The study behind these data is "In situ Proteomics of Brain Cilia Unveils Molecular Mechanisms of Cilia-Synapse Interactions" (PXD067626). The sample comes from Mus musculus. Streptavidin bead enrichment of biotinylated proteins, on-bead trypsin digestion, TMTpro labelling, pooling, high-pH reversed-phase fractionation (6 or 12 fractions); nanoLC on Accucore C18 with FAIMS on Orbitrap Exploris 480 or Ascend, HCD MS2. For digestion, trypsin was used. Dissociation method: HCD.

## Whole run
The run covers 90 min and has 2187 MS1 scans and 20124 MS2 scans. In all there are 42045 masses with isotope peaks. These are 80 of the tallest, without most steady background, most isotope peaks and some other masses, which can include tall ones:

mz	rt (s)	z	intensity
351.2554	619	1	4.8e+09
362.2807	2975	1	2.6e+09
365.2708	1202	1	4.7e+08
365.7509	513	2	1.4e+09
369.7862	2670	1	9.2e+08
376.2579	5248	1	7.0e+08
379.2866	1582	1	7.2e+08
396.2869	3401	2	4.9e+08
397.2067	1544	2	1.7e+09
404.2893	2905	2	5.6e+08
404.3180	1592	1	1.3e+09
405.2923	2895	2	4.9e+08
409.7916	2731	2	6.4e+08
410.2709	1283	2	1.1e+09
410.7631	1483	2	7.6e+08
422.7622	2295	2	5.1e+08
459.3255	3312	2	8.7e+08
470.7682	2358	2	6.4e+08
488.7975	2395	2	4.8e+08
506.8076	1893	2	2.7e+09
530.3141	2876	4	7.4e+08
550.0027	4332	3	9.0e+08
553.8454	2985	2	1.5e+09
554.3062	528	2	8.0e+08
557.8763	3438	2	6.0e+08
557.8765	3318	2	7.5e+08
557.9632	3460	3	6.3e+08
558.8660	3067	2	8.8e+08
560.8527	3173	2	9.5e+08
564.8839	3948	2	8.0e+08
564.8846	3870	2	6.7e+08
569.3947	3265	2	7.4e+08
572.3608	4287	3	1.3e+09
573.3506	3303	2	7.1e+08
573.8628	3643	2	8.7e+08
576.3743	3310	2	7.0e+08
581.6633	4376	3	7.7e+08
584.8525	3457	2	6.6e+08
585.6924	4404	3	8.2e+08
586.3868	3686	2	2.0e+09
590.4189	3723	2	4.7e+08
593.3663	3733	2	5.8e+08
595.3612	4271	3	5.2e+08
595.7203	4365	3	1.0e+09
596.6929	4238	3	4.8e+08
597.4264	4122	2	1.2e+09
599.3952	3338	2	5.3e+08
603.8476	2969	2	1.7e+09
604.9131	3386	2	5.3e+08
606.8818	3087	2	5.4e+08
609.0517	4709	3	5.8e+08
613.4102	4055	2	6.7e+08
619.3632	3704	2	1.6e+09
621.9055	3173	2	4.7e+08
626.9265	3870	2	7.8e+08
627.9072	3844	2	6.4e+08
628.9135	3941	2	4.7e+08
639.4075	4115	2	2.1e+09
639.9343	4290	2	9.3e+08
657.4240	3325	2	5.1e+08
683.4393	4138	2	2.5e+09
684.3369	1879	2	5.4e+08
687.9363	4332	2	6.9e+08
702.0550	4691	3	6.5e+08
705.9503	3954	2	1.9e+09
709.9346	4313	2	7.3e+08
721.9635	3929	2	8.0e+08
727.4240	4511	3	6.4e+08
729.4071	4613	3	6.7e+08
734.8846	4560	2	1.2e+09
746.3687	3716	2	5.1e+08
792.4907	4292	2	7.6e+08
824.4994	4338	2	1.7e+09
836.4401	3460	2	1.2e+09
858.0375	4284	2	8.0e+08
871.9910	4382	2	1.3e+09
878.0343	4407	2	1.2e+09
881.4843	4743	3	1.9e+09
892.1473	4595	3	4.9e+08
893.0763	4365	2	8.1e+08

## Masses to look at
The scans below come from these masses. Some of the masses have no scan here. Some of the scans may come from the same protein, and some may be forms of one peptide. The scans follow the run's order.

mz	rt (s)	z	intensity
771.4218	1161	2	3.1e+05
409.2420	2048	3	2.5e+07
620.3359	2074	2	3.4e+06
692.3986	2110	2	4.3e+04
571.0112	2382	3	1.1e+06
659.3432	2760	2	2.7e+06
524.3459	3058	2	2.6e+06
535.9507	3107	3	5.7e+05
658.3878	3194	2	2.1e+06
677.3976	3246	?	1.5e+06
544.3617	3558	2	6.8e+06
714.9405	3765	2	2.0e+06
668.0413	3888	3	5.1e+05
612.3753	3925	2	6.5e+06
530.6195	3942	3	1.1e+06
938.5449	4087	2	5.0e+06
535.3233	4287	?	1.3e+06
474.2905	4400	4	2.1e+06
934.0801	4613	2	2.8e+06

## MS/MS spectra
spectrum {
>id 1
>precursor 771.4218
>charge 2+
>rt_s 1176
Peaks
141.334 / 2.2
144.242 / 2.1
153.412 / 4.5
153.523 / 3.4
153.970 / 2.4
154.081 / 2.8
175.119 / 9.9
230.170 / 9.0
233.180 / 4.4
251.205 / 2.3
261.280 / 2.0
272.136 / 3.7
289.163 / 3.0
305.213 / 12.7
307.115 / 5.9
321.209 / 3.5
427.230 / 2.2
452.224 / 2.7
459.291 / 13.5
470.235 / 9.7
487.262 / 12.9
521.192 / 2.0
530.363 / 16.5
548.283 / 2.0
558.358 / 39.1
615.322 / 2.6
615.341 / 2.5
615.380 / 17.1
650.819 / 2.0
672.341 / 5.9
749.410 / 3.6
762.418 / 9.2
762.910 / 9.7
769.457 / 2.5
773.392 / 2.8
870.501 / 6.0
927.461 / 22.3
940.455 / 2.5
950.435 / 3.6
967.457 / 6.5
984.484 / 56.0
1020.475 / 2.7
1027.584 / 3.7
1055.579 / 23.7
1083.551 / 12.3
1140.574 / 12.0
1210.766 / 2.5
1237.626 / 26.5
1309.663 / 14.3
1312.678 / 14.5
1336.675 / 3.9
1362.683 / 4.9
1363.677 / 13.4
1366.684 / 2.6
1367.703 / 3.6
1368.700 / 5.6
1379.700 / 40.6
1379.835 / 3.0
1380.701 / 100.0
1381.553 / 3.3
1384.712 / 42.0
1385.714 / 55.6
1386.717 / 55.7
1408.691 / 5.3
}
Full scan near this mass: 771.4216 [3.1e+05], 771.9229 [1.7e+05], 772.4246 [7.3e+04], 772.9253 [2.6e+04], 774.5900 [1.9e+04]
Annotation: 175.119 = y1 +R, 289.163 = y2 +N, 487.262 = y4 +PT, 615.322 = y5 +Q, 672.341 = y6 +G, 773.392 = y7 +T, 927.461 = y9 +PG, 984.484 = y10 +G, 1083.551 = y11 +V, 1140.574 = y12 +G, 459.291 = b2 +[TMTpro]-PG, 558.358 = b3 +V, 615.380 = b4 +G, 769.457 = b6 +PG, 870.501 = b7 +T, 1055.579 = b9 +GQ, 272.136 = y2-NH3, 470.235 = y4-NH3, 967.457 = y10-NH3, 530.363 = a3, 1027.584 = a9, 762.418 = precursor-H2O(2+), 762.910 = precursor-NH3(2+), 305.213 = tag ion
Ranked matches: {"[TMTpro]-PGVGPGTGQPTNR": 0.99}
Protein: Chondroitin sulfate proteoglycan 5 (Cspg5, Q71M36)

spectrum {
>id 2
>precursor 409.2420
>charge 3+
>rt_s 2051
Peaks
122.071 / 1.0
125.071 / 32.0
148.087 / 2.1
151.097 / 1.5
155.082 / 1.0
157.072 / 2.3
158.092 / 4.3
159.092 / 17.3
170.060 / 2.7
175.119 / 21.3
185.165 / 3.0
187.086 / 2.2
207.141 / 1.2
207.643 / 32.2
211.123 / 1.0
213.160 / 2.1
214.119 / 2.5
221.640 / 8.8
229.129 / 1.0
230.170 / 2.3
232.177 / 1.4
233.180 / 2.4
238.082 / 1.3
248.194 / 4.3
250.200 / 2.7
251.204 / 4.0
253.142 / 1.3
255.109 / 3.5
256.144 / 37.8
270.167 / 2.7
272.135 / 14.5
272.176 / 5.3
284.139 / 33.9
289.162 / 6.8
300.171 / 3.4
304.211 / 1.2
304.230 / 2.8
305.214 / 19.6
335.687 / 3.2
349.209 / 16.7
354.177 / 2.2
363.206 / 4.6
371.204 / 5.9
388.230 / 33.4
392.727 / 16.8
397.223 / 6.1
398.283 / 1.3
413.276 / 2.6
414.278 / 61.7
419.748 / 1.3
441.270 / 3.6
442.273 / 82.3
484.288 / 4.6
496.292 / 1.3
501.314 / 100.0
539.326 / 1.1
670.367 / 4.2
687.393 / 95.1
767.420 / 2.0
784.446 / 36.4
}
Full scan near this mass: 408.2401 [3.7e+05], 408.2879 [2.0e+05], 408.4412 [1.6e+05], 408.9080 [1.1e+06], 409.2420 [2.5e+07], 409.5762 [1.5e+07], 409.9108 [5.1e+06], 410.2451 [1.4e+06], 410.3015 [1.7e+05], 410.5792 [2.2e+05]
Annotation: 175.119 = y1 +R, 289.162 = y2 +N, 388.230 = y3 +V, 501.314 = y4 +I, 687.393 = y5 +W, 784.446 = y6 +P, 392.727 = y6(2+), 442.273 = b1 +[TMTpro]-H, 221.640 = b1(2+), 539.326 = b2 +P, 270.167 = b2(2+), 363.206 = b3(2+) +W, 419.748 = b4(2+) +I, 158.092 = y1-NH3, 272.135 = y2-NH3, 371.204 = y3-NH3, 484.288 = y4-NH3, 670.367 = y5-NH3, 335.687 = y5-NH3(2+), 767.420 = y6-NH3, 414.278 = a1, 185.165 = int(IV-CO), 213.160 = int(IV), 214.119 = int(VN), 256.144 = int(PW-CO), 272.176 = int(WI-CO), 284.139 = int(PW), 300.171 = int(WI), 397.223 = int(PWI), 496.292 = int(PWIV), 159.092 = immonium W, 305.214 = tag ion
Ranked matches: {"[TMTpro]-HPWIVNR": 0.99}
Protein: Ribosomal protein S6 kinase alpha-2 (Rps6ka2, Q9WUT3)

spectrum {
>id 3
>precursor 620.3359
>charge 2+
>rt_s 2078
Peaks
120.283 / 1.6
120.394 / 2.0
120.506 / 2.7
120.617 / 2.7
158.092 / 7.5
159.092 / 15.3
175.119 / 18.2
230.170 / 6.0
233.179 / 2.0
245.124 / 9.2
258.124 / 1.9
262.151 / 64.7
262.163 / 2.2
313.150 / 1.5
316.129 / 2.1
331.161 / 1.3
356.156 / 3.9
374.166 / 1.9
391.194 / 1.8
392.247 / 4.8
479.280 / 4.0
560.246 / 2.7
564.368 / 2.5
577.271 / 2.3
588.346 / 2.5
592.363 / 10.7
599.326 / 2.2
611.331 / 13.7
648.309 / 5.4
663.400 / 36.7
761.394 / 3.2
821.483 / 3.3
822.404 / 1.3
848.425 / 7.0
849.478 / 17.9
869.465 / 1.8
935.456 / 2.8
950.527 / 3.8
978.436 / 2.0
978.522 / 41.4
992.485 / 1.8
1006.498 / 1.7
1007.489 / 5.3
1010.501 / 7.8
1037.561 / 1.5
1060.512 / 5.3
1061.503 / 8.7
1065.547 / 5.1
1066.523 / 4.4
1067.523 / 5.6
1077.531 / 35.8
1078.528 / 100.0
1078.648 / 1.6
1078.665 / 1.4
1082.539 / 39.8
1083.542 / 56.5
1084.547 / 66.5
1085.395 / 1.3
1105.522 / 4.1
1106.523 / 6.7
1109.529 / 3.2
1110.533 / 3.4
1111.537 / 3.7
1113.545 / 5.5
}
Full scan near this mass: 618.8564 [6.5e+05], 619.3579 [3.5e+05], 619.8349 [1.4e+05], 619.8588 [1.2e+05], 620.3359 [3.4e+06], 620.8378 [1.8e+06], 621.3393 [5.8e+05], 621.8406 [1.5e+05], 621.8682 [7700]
Annotation: 175.119 = y1 +R, 262.151 = y2 +S, 391.194 = y3 +E, 577.271 = y4 +W, 648.309 = y5 +A, 761.394 = y6 +L, 848.425 = y7 +S, 392.247 = b1 +[TMTpro]-S, 479.280 = b2 +S, 592.363 = b3 +L, 663.400 = b4 +A, 849.478 = b5 +W, 978.522 = b6 +E, 1065.547 = b7 +S, 158.092 = y1-NH3, 245.124 = y2-NH3, 374.166 = y3-NH3, 560.246 = y4-NH3, 564.368 = a3, 821.483 = a5, 950.527 = a6, 1037.561 = a7, 611.331 = precursor-H2O(2+), 159.092 = immonium W
Ranked matches: {"[TMTpro]-SSLAWESR": 0.99}
Protein: Chondroitin sulfate proteoglycan 5 (Cspg5, Q71M36)

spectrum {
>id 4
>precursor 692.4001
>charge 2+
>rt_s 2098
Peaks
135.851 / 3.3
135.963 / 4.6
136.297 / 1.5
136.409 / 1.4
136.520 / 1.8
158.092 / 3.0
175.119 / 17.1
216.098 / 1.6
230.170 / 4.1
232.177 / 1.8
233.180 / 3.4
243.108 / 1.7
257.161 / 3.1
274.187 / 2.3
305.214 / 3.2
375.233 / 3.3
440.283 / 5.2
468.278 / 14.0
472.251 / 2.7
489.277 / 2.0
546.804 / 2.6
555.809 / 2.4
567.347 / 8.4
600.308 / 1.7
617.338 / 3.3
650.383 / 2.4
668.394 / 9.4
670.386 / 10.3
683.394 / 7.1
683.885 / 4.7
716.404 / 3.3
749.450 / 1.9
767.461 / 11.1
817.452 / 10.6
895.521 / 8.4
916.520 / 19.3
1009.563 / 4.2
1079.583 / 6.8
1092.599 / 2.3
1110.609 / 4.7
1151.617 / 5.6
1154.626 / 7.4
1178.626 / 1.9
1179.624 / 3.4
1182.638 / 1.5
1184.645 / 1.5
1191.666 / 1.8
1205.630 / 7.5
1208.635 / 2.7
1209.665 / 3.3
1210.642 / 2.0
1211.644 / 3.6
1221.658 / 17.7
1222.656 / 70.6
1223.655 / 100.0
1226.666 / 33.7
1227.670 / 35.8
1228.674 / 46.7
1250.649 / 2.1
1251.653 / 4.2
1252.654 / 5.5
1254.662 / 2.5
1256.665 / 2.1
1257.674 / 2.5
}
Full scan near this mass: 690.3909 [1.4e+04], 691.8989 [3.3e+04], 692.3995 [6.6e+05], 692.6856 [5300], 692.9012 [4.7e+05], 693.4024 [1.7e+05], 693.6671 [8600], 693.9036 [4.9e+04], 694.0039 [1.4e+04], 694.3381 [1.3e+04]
Annotation: 175.119 = y1 +R, 274.187 = y2 +V, 375.233 = y3 +T, 489.277 = y4 +N, 617.338 = y5 +Q, 716.404 = y6 +V, 817.452 = y7 +T, 916.520 = y8 +V, 468.278 = b1 +[TMTpro]-Y, 567.347 = b2 +V, 668.394 = b3 +T, 767.461 = b4 +V, 895.521 = b5 +Q, 1009.563 = b6 +N, 1110.609 = b7 +T, 158.092 = y1-NH3, 257.161 = y2-NH3, 472.251 = y4-NH3, 600.308 = y5-NH3, 650.383 = b3-H2O, 749.450 = b4-H2O, 1092.599 = b7-H2O, 1191.666 = b8-H2O, 440.283 = a1, 683.394 = precursor-H2O(2+), 683.885 = precursor-NH3(2+), 305.214 = tag ion
Ranked matches: {"[TMTpro]-YVTVQNTVR": 0.99}
Protein: Acyl-coenzyme A thioesterase 9, mitochondrial (Acot9, Q9R0X4) (or a close relative)

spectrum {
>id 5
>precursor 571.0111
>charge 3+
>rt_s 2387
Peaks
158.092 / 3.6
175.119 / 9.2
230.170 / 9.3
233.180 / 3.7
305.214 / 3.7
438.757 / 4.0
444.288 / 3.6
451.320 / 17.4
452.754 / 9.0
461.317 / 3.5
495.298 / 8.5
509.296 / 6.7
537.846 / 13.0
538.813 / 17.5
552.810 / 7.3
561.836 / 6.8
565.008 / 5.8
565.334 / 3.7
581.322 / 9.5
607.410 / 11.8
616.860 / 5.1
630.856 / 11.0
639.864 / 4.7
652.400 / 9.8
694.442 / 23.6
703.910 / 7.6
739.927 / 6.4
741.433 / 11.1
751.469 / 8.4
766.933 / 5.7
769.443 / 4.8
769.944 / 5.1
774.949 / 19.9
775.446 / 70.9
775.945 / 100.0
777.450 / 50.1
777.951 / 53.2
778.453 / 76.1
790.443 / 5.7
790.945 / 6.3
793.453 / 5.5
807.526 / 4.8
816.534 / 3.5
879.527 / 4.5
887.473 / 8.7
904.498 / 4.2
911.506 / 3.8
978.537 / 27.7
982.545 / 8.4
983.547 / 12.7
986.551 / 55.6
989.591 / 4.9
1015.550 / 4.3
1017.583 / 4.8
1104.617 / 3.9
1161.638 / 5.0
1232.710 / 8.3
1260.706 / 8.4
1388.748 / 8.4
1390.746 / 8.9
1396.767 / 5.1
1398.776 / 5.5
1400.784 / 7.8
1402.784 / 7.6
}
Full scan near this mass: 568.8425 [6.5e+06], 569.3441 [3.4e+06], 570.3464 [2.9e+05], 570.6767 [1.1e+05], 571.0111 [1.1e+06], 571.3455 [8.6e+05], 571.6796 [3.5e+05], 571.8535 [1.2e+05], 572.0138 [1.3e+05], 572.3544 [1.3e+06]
Annotation: 451.320 = y1 +K[TMTpro], 607.410 = y3 +GV, 694.442 = y4 +S, 807.526 = y5 +I, 461.317 = b1 +[TMTpro]-R, 904.498 = b5, 452.754 = b5(2+), 1017.583 = b6 +I, 509.296 = b6(2+), 1104.617 = b7 +S, 552.810 = b7(2+), 1161.638 = b8 +G, 581.322 = b8(2+), 1260.706 = b9 +V, 630.856 = b9(2+), 1232.710 = y9-H2O, 887.473 = b5-NH3, 989.591 = a6, 565.008 = precursor-H2O(3+), 565.334 = precursor-NH3(3+), 305.214 = tag ion
Ranked matches: {"[TMTpro]-RPMSQISGVK[TMTpro]": 0.99}
Protein: 3',5'-cyclic-AMP phosphodiesterase 4D (Pde4d, Q01063)

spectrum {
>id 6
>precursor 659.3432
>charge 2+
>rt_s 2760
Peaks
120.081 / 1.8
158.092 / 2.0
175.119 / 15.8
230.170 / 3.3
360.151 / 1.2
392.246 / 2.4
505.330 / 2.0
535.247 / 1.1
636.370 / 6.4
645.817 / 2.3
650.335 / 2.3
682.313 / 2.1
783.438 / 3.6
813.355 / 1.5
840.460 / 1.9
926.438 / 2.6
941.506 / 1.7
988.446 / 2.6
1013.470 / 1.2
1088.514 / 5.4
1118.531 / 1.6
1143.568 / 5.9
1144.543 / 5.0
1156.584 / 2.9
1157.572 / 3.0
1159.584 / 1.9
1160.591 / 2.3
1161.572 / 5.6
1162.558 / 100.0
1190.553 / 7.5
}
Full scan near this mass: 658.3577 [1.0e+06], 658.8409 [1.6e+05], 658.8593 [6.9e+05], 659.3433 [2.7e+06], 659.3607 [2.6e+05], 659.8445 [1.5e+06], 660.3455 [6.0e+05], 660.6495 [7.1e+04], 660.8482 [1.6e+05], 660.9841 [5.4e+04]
Annotation: 175.119 = y1 +R, 535.247 = y5, 682.313 = y6 +F, 813.355 = y7 +M, 926.438 = y8 +L, 392.246 = b1 +[TMTpro]-S, 505.330 = b2 +L, 636.370 = b3 +M, 783.438 = b4 +F, 840.460 = b5 +G, 941.506 = b6 +T, 1143.568 = b8 +SD, 158.092 = y1-NH3, 360.151 = y3-NH3, 650.335 = precursor-H2O(2+), 120.081 = immonium F
Ranked matches: {"[TMTpro]-SLMFGTSDR": 0.99}
Protein: Somatotropin (Gh1, P06880)

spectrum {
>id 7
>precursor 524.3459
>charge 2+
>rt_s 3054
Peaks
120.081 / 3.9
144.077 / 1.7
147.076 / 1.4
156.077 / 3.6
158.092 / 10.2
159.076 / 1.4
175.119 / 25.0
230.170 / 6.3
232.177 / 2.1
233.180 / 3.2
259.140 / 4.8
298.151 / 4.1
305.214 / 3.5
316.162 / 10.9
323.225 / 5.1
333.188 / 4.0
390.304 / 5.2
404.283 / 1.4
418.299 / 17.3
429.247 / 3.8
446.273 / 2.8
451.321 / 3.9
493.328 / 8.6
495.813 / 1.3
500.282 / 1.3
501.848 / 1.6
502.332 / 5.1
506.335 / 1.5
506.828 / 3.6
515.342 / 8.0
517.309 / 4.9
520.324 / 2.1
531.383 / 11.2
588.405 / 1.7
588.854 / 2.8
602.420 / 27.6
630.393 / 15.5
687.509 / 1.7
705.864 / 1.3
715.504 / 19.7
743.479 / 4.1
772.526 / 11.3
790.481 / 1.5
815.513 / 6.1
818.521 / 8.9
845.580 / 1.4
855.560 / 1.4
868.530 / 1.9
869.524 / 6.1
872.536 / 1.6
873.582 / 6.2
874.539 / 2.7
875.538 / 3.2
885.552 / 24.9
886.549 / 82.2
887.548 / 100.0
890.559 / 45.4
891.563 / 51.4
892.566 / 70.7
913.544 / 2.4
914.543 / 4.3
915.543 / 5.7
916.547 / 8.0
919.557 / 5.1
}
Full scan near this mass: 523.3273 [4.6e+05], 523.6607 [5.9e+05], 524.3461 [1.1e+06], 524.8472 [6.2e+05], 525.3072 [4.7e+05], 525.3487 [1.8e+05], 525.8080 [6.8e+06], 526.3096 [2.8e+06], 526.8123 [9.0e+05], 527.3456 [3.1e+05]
Annotation: 175.119 = y1 +R, 333.188 = y3 +GT, 446.273 = y4 +I, 517.309 = y5 +A, 630.393 = y6 +L, 418.299 = b1 +[TMTpro]-I, 531.383 = b2 +L, 602.420 = b3 +A, 715.504 = b4 +I, 772.526 = b5 +G, 158.092 = y1-NH3, 259.140 = y2-NH3, 316.162 = y3-NH3, 429.247 = y4-NH3, 500.282 = y5-NH3, 855.560 = b6-H2O, 390.304 = a1, 687.509 = a4, 515.342 = precursor-H2O(2+), 305.214 = tag ion
Ranked matches: {"[TMTpro]-ILAIGTR": 0.99}
Protein: Syntaxin-binding protein 5-like (Stxbp5l, Q5DQR4) (or a close relative)

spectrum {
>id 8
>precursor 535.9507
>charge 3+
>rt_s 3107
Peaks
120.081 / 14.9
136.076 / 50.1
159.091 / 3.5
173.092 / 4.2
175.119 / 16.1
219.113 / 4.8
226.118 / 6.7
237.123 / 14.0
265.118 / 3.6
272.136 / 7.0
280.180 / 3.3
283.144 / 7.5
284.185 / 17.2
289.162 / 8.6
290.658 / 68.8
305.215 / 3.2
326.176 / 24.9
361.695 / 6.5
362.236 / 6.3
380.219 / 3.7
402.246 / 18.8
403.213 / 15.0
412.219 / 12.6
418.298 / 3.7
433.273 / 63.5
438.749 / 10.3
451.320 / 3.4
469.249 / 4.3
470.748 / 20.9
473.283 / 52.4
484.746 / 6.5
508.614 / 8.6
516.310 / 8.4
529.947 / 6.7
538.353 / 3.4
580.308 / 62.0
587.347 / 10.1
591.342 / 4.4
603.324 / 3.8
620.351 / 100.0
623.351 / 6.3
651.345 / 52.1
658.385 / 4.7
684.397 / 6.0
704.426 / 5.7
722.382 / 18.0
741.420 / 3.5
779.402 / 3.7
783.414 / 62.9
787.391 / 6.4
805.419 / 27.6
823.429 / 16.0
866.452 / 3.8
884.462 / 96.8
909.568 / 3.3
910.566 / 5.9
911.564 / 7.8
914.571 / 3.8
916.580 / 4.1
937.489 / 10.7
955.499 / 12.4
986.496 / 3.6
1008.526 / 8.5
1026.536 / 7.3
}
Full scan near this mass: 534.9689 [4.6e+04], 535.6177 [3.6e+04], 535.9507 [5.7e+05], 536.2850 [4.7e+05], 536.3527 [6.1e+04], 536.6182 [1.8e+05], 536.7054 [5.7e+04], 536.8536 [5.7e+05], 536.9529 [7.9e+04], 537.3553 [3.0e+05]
Annotation: 175.119 = y1 +R, 289.162 = y2 +N, 402.246 = y3 +L, 473.283 = y4 +A, 620.351 = y5 +F, 783.414 = y6 +Y, 884.462 = y7 +T, 955.499 = y8 +A, 1026.536 = y9 +A, 362.236 = b1 +[TMTpro]-G, 433.273 = b2 +A, 580.308 = b3 +M[Oxidation], 651.345 = b4 +A, 722.382 = b5 +A, 823.429 = b6 +T, 986.496 = b7 +Y, 272.136 = y2-NH3, 603.324 = y5-NH3, 866.452 = y7-H2O, 937.489 = y8-H2O, 469.249 = y8-H2O(2+), 1008.526 = y9-H2O, 516.310 = b3-CH4SO, 587.347 = b4-CH4SO, 658.385 = b5-CH4SO, 805.419 = b6-H2O, 623.351 = a4, 529.947 = precursor-H2O(3+), 173.092 = int(AT), 219.113 = int(FA), 237.123 = int(TY-CO), 265.118 = int(TY), 120.081 = immonium F, 136.076 = immonium Y, 305.215 = tag ion
Ranked matches: {"[TMTpro]-GAM[Oxidation]AATYFALNR": 0.99}
Protein: Ribosomal protein S6 kinase alpha-2 (Rps6ka2, Q9WUT3)

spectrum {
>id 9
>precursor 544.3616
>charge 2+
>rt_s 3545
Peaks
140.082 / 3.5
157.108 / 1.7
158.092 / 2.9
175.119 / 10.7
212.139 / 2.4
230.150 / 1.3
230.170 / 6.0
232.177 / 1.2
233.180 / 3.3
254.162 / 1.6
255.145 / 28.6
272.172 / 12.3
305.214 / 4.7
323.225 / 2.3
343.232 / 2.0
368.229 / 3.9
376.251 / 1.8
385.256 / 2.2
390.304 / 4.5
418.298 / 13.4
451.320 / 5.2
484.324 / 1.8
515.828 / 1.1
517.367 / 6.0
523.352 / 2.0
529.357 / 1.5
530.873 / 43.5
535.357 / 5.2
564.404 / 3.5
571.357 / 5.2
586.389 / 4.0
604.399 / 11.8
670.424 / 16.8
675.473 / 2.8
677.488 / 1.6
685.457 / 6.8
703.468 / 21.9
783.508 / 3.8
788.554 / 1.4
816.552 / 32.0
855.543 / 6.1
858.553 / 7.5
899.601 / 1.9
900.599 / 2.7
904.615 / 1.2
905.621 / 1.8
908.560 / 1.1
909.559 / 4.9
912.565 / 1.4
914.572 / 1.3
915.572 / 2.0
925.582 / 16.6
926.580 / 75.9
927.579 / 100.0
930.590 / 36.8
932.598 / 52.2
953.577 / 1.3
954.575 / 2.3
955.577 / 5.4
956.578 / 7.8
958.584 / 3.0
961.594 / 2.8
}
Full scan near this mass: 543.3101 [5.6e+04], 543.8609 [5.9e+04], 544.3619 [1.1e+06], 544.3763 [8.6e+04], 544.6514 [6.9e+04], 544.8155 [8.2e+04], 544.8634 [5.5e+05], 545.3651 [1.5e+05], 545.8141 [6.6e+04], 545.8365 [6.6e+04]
Annotation: 175.119 = y1 +R, 272.172 = y2 +P, 385.256 = y3 +L, 484.324 = y4 +V, 571.357 = y5 +S, 670.424 = y6 +V, 418.298 = b1 +[TMTpro]-I, 517.367 = b2 +V, 604.399 = b3 +S, 703.468 = b4 +V, 816.552 = b5 +L, 157.108 = y1-H2O, 158.092 = y1-NH3, 254.162 = y2-H2O, 255.145 = y2-NH3, 368.229 = y3-NH3, 586.389 = b3-H2O, 685.457 = b4-H2O, 390.304 = a1, 675.473 = a4, 788.554 = a5, 535.357 = precursor-H2O(2+), 305.214 = tag ion
Ranked matches: {"[TMTpro]-IVSVLPR": 0.99}
Protein: Coiled-coil domain-containing protein 93 (Ccdc93, Q7TQK5)

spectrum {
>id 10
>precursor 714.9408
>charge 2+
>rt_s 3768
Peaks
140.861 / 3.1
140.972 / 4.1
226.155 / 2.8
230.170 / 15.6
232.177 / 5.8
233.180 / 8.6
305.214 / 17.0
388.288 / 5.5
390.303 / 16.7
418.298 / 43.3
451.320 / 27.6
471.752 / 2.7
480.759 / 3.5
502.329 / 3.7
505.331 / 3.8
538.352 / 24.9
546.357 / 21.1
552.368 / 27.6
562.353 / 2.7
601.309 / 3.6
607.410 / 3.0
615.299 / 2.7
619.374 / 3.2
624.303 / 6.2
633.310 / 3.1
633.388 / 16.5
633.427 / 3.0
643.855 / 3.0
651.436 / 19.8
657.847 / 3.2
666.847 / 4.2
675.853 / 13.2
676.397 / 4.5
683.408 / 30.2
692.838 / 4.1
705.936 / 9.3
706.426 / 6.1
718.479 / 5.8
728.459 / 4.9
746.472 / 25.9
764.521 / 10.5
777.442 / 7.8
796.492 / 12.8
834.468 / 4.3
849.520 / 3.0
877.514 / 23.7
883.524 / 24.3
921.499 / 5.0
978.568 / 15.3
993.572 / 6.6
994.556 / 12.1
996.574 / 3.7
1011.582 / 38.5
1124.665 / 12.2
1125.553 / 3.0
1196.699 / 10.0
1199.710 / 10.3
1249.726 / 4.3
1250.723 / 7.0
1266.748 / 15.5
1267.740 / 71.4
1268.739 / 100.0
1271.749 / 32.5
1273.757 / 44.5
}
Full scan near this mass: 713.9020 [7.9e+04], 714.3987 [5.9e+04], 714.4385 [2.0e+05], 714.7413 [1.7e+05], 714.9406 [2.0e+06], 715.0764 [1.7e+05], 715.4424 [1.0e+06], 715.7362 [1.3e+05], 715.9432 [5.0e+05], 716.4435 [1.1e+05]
Annotation: 451.320 = y1 +K[TMTpro], 552.368 = y2 +T, 683.408 = y3 +M, 796.492 = y4 +L, 883.524 = y5 +S, 1011.582 = y6 +Q, 418.298 = b1 +[TMTpro]-I, 546.357 = b2 +Q, 633.388 = b3 +S, 746.472 = b4 +L, 877.514 = b5 +M, 978.568 = b6 +T, 993.572 = y6-H2O, 994.556 = y6-NH3, 728.459 = b4-H2O, 390.303 = a1, 718.479 = a4, 849.520 = a5, 705.936 = precursor-H2O(2+), 706.426 = precursor-NH3(2+), 305.214 = tag ion
Ranked matches: {"[TMTpro]-IQSLMTK[TMTpro]": 0.98}
Protein: Coiled-coil domain-containing protein 93 (Ccdc93, Q7TQK5)

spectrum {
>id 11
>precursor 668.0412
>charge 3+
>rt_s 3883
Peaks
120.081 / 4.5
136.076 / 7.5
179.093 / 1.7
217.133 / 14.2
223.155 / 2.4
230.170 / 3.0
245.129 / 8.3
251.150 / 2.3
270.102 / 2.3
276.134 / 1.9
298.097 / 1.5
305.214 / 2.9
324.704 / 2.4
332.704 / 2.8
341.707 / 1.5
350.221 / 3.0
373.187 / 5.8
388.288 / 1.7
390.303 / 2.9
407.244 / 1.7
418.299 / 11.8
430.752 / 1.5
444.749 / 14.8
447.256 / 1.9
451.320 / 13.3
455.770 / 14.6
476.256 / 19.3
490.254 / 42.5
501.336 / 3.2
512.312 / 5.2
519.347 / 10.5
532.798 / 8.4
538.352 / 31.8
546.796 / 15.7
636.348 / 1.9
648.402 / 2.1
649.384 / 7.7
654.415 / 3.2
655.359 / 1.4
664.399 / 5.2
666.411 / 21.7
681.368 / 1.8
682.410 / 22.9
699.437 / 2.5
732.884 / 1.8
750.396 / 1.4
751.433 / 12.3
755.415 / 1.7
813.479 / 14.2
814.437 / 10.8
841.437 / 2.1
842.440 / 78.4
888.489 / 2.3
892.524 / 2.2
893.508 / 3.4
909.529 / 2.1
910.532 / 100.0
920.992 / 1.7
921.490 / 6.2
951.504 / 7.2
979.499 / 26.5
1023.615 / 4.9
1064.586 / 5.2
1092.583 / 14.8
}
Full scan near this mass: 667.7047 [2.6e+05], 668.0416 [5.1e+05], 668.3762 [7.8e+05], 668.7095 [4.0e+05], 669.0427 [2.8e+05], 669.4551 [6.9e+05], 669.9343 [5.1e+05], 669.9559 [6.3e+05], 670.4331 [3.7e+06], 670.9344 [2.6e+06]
Annotation: 451.320 = y1 +K[TMTpro], 538.352 = y2 +S, 666.411 = y3 +Q, 813.479 = y4 +F, 407.244 = y4(2+), 910.532 = y5 +P, 455.770 = y5(2+), 1023.615 = y6 +L, 512.312 = y6(2+), 418.299 = b1 +[TMTpro]-I, 519.347 = b2 +T, 682.410 = b3 +Y, 842.440 = b4 +C[Carbamidomethyl], 979.499 = b5 +H, 490.254 = b5(2+), 1092.583 = b6 +L, 546.796 = b6(2+), 732.884 = b9(2+) +PFQ, 648.402 = y3-H2O, 649.384 = y3-NH3, 324.704 = y3-H2O(2+), 892.524 = y5-H2O, 893.508 = y5-NH3, 447.256 = y5-NH3(2+), 501.336 = b2-H2O, 664.399 = b3-H2O, 390.303 = a1, 654.415 = a3, 951.504 = a5, 1064.586 = a6, 217.133 = int(PF-CO), 223.155 = int(HL-CO), 245.129 = int(PF), 251.150 = int(HL), 270.102 = int(C[Carbamidomethyl]H-CO), 276.134 = int(FQ), 298.097 = int(C[Carbamidomethyl]H), 373.187 = int(PFQ), 120.081 = immonium F, 136.076 = immonium Y, 305.214 = tag ion
Ranked matches: {"[TMTpro]-ITYC[Carbamidomethyl]HLPFQSK[TMTpro]": 0.99}
Protein: Syntaxin-binding protein 5-like (Stxbp5l, Q5DQR4)

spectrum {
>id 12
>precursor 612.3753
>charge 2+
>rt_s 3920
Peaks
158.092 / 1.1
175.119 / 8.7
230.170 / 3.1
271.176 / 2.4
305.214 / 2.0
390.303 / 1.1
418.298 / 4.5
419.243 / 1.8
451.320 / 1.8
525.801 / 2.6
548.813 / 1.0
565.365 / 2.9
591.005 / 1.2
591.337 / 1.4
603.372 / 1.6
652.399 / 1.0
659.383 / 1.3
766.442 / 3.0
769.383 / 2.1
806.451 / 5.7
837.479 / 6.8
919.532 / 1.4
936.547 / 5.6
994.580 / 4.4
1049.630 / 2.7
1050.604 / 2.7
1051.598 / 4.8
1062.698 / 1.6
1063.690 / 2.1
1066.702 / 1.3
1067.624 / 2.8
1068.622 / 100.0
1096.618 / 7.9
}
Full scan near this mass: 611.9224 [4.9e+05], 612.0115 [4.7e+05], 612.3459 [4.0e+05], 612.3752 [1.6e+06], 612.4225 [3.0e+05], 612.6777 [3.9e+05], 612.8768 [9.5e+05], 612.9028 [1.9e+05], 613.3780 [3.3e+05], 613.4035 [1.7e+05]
Annotation: 175.119 = y1 +R, 659.383 = y6, 806.451 = y7 +F, 418.298 = b1 +[TMTpro]-L, 565.365 = b2 +F, 652.399 = b3 +S, 766.442 = b4 +N, 837.479 = b5 +A, 936.547 = b6 +V, 1049.630 = b7 +L, 158.092 = y1-NH3, 271.176 = y2-NH3, 390.303 = a1, 603.372 = precursor-H2O(2+), 305.214 = tag ion
Ranked matches: {"[TMTpro]-LFSNAVLR": 0.99}
Protein: Somatotropin (Gh1, P06880)

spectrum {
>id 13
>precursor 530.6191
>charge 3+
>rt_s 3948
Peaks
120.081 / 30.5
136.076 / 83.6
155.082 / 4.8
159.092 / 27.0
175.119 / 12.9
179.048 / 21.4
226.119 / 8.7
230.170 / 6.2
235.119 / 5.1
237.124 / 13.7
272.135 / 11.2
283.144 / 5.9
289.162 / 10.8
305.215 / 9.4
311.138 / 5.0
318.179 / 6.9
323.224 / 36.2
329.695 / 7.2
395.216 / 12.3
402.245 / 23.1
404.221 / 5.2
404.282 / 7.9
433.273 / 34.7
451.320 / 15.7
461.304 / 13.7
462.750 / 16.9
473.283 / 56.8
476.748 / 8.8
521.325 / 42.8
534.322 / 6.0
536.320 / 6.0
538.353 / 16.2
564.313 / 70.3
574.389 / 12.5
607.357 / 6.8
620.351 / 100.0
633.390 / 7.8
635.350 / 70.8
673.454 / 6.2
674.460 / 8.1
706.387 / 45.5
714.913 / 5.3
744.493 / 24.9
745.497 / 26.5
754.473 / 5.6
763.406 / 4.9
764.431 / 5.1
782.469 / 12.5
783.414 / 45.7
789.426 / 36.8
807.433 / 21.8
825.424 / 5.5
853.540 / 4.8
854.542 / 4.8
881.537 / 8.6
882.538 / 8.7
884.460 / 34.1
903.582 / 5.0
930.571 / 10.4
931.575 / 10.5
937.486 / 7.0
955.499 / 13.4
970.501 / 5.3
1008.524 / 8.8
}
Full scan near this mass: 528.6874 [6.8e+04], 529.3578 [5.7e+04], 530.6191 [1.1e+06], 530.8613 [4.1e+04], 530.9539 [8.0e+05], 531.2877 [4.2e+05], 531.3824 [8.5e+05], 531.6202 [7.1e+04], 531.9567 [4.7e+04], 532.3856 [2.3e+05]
Relative to scan 8, the neutral mass is about 15.99 Da lighter. The peaks in common include that scan's y1, y2, y3, y4, y5, y6, y7 and y8. Moved by the same mass: scan 8's b3 to 564.313, b4 to 635.350, b5 to 706.387, b6 to 807.433, b7 to 970.501.
Annotation: 175.119 = y1 +R, 289.162 = y2 +N, 402.245 = y3 +L, 473.283 = y4 +A, 620.351 = y5 +F, 783.414 = y6 +Y, 884.460 = y7 +T, 955.499 = y8 +A, 433.273 = b2 +[TMTpro]-GA, 564.313 = b3 +M, 635.350 = b4 +A, 706.387 = b5 +A, 807.433 = b6 +T, 970.501 = b7 +Y, 272.135 = y2-NH3, 937.486 = y8-H2O, 1008.524 = y9-H2O, 789.426 = b6-H2O, 536.320 = a3, 607.357 = a4, 283.144 = int(YF-CO), 311.138 = int(YF), 120.081 = immonium F, 136.076 = immonium Y, 305.215 = tag ion
Ranked matches: {"[TMTpro]-GAMAATYFALNR": 0.99}
Protein: Ribosomal protein S6 kinase alpha-2 (Rps6ka2, Q9WUT3)

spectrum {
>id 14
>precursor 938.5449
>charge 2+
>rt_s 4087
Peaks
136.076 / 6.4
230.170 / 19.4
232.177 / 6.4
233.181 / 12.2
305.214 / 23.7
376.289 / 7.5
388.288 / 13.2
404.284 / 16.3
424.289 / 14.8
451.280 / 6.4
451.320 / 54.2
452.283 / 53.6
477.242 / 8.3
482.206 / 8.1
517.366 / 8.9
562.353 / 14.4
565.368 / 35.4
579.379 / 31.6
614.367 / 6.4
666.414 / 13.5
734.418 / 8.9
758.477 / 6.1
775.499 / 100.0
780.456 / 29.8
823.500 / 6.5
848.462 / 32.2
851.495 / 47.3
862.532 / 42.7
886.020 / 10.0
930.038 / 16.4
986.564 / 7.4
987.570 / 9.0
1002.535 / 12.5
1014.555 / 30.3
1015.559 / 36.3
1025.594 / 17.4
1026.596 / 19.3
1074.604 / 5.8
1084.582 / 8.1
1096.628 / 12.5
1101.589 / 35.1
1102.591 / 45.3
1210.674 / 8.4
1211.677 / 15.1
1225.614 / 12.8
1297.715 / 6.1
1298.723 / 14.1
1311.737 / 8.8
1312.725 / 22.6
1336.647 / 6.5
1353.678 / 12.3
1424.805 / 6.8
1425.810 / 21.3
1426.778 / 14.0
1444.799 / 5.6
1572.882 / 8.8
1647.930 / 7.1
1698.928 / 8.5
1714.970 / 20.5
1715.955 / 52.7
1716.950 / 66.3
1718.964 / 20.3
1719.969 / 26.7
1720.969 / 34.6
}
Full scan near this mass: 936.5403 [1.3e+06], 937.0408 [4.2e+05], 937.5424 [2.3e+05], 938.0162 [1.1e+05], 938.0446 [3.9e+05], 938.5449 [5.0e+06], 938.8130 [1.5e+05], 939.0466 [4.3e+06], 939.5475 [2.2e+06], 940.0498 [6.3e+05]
Annotation: 451.320 = y1 +K[TMTpro], 579.379 = y2 +Q, 775.499 = y4 +PV, 862.532 = y5 +S, 1025.594 = y6 +Y, 1096.628 = y7 +A, 1210.674 = y8 +N, 1424.805 = y10 +LT, 452.283 = b1 +[TMTpro]-F, 565.368 = b2 +L, 666.414 = b3 +T, 780.456 = b4 +N, 851.495 = b5 +A, 1014.555 = b6 +Y, 1101.589 = b7 +S, 1297.715 = b9 +PV, 562.353 = y2-NH3, 758.477 = y4-NH3, 424.289 = a1, 823.500 = a5, 986.564 = a6, 930.038 = precursor-NH3(2+), 136.076 = immonium Y, 305.214 = tag ion, 987.570 = a6+i, 1015.559 = b6+i, 1026.596 = y6+i, 1102.591 = b7+i
Ranked matches: {"[TMTpro]-FLTNAYSPVQK[TMTpro]": 0.99}
Protein: PiggyBac transposable element-derived protein 5 (Pgbd5, D3YZI9)

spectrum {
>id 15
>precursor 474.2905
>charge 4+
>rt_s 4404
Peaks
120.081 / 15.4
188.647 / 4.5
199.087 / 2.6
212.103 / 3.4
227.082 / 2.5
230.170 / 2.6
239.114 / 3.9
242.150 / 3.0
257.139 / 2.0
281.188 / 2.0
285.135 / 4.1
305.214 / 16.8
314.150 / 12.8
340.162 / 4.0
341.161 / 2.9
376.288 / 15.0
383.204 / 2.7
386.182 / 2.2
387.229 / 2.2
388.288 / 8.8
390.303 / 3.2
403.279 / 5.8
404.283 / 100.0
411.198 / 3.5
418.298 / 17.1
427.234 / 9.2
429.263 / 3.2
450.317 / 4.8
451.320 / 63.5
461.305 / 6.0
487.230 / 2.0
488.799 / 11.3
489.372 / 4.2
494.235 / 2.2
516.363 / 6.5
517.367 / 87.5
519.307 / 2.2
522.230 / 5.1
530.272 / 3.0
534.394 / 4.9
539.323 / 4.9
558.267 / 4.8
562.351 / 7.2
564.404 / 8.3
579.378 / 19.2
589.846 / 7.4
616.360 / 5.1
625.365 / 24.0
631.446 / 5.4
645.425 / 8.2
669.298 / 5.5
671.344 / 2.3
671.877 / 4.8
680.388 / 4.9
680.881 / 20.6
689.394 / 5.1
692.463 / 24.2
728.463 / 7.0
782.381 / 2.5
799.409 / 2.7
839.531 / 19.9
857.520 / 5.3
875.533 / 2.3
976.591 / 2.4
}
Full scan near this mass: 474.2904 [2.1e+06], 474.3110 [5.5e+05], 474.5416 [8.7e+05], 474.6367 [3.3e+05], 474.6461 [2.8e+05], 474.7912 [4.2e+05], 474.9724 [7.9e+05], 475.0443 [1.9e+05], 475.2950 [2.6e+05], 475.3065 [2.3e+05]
Annotation: 451.320 = y1 +K[TMTpro], 579.378 = y2 +Q, 692.463 = y3 +L, 839.531 = y4 +F, 976.591 = y5 +H, 488.799 = y5(2+), 539.323 = y6(2+) +T, 589.846 = y7(2+) +T, 625.365 = y8(2+) +A, 689.394 = y9(2+) +Q, 404.283 = b1 +[TMTpro]-V, 517.367 = b2 +I, 645.425 = b3 +Q, 562.351 = y2-NH3, 616.360 = y8-H2O(2+), 680.388 = y9-H2O(2+), 680.881 = y9-NH3(2+), 519.307 = b7-H2O(2+), 376.288 = a1, 489.372 = a2, 239.114 = int(TH), 242.150 = int(IQ), 257.139 = int(HF-CO), 285.135 = int(HF), 340.162 = int(TTH), 386.182 = int(THF), 411.198 = int(ATTH), 487.230 = int(TTHF), 120.081 = immonium F, 305.214 = tag ion
Ranked matches: {"[TMTpro]-VIQATTHFLQK[TMTpro]": 0.99}
Protein: Protein farnesyltransferase subunit beta (Fntb, Q8K2I1)

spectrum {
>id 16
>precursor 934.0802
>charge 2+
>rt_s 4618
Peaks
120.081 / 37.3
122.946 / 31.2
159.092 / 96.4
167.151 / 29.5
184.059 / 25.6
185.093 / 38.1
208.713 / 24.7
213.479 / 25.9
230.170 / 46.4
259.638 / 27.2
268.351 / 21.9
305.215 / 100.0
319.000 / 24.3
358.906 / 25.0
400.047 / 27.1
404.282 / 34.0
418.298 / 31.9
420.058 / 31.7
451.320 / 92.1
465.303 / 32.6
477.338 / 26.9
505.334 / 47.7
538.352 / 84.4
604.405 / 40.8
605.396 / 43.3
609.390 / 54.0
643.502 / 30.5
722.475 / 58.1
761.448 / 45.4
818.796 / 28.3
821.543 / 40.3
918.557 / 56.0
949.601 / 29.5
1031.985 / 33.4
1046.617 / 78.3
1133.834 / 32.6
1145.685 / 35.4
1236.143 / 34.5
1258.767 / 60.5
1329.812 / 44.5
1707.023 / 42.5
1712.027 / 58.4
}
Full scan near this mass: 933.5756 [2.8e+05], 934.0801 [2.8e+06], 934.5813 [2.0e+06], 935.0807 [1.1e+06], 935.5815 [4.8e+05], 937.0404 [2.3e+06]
Annotation: 451.320 = y1 +K[TMTpro], 538.352 = y2 +S, 609.390 = y3 +A, 722.475 = y4 +L, 821.543 = y5 +V, 949.601 = y6 +Q, 505.334 = b2 +[TMTpro]-SI, 604.405 = b3 +V, 918.557 = b6 +NSI, 1046.617 = b7 +Q, 1145.685 = b8 +V, 1258.767 = b9 +L, 1329.812 = b10 +A, 477.338 = a2, 305.215 = tag ion
Ranked matches: {"[TMTpro]-SIVNSIQVLASK[TMTpro]": 0.99}
Protein: Ribosome-binding protein 1 (Rrbp1, Q99PL5)

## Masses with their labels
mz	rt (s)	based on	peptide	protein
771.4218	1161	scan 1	[TMTpro]-PGVGPGTGQPTNR	Cspg5
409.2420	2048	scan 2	[TMTpro]-HPWIVNR	Rps6ka2
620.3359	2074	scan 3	[TMTpro]-SSLAWESR	Cspg5
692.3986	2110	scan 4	[TMTpro]-YVTVQNTVR	Acot9 (or a close relative)
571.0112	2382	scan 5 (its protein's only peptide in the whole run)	[TMTpro]-RPMSQISGVK[TMTpro]	Pde4d (rests on one peptide)
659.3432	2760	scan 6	[TMTpro]-SLMFGTSDR	Gh1
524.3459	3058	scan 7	[TMTpro]-ILAIGTR	Stxbp5l (or a close relative)
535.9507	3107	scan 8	[TMTpro]-GAM[Oxidation]AATYFALNR	Rps6ka2
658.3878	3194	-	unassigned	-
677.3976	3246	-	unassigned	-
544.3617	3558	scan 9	[TMTpro]-IVSVLPR	Ccdc93
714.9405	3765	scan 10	[TMTpro]-IQSLMTK[TMTpro]	Ccdc93
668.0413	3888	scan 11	[TMTpro]-ITYC[Carbamidomethyl]HLPFQSK[TMTpro]	Stxbp5l
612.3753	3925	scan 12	[TMTpro]-LFSNAVLR	Gh1
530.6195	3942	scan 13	[TMTpro]-GAMAATYFALNR	Rps6ka2
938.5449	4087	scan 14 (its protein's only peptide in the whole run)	[TMTpro]-FLTNAYSPVQK[TMTpro]	Pgbd5 (rests on one peptide)
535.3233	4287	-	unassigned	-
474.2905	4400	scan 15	[TMTpro]-VIQATTHFLQK[TMTpro]	Fntb
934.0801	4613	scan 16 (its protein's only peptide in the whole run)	[TMTpro]-SIVNSIQVLASK[TMTpro]	Rrbp1 (rests on one peptide)

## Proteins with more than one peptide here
- Scans 1 and 3: 2 peptides of Chondroitin sulfate proteoglycan 5 (Cspg5, Q71M36). These scans cover residues 48-55 and 307-319 of its 566 residues.
- Scans 2, 8 and 13: 2 peptides of Ribosomal protein S6 kinase alpha-2 (Rps6ka2, Q9WUT3). These scans cover residues 669-675 and 693-704 of its 733 residues.
- Scans 6 and 12: 2 peptides of Somatotropin (Gh1, P06880). These scans cover residues 35-42 and 125-133 of its 216 residues.
- Scans 7 and 11: 2 peptides of Syntaxin-binding protein 5-like (Stxbp5l, Q5DQR4). These scans cover residues 83-89 and 157-167 of its 1185 residues. 1 of the peptides could also come from a close relative.
- Scans 9 and 10: 2 peptides of Coiled-coil domain-containing protein 93 (Ccdc93, Q7TQK5). These scans cover residues 90-96 and 253-259 of its 629 residues.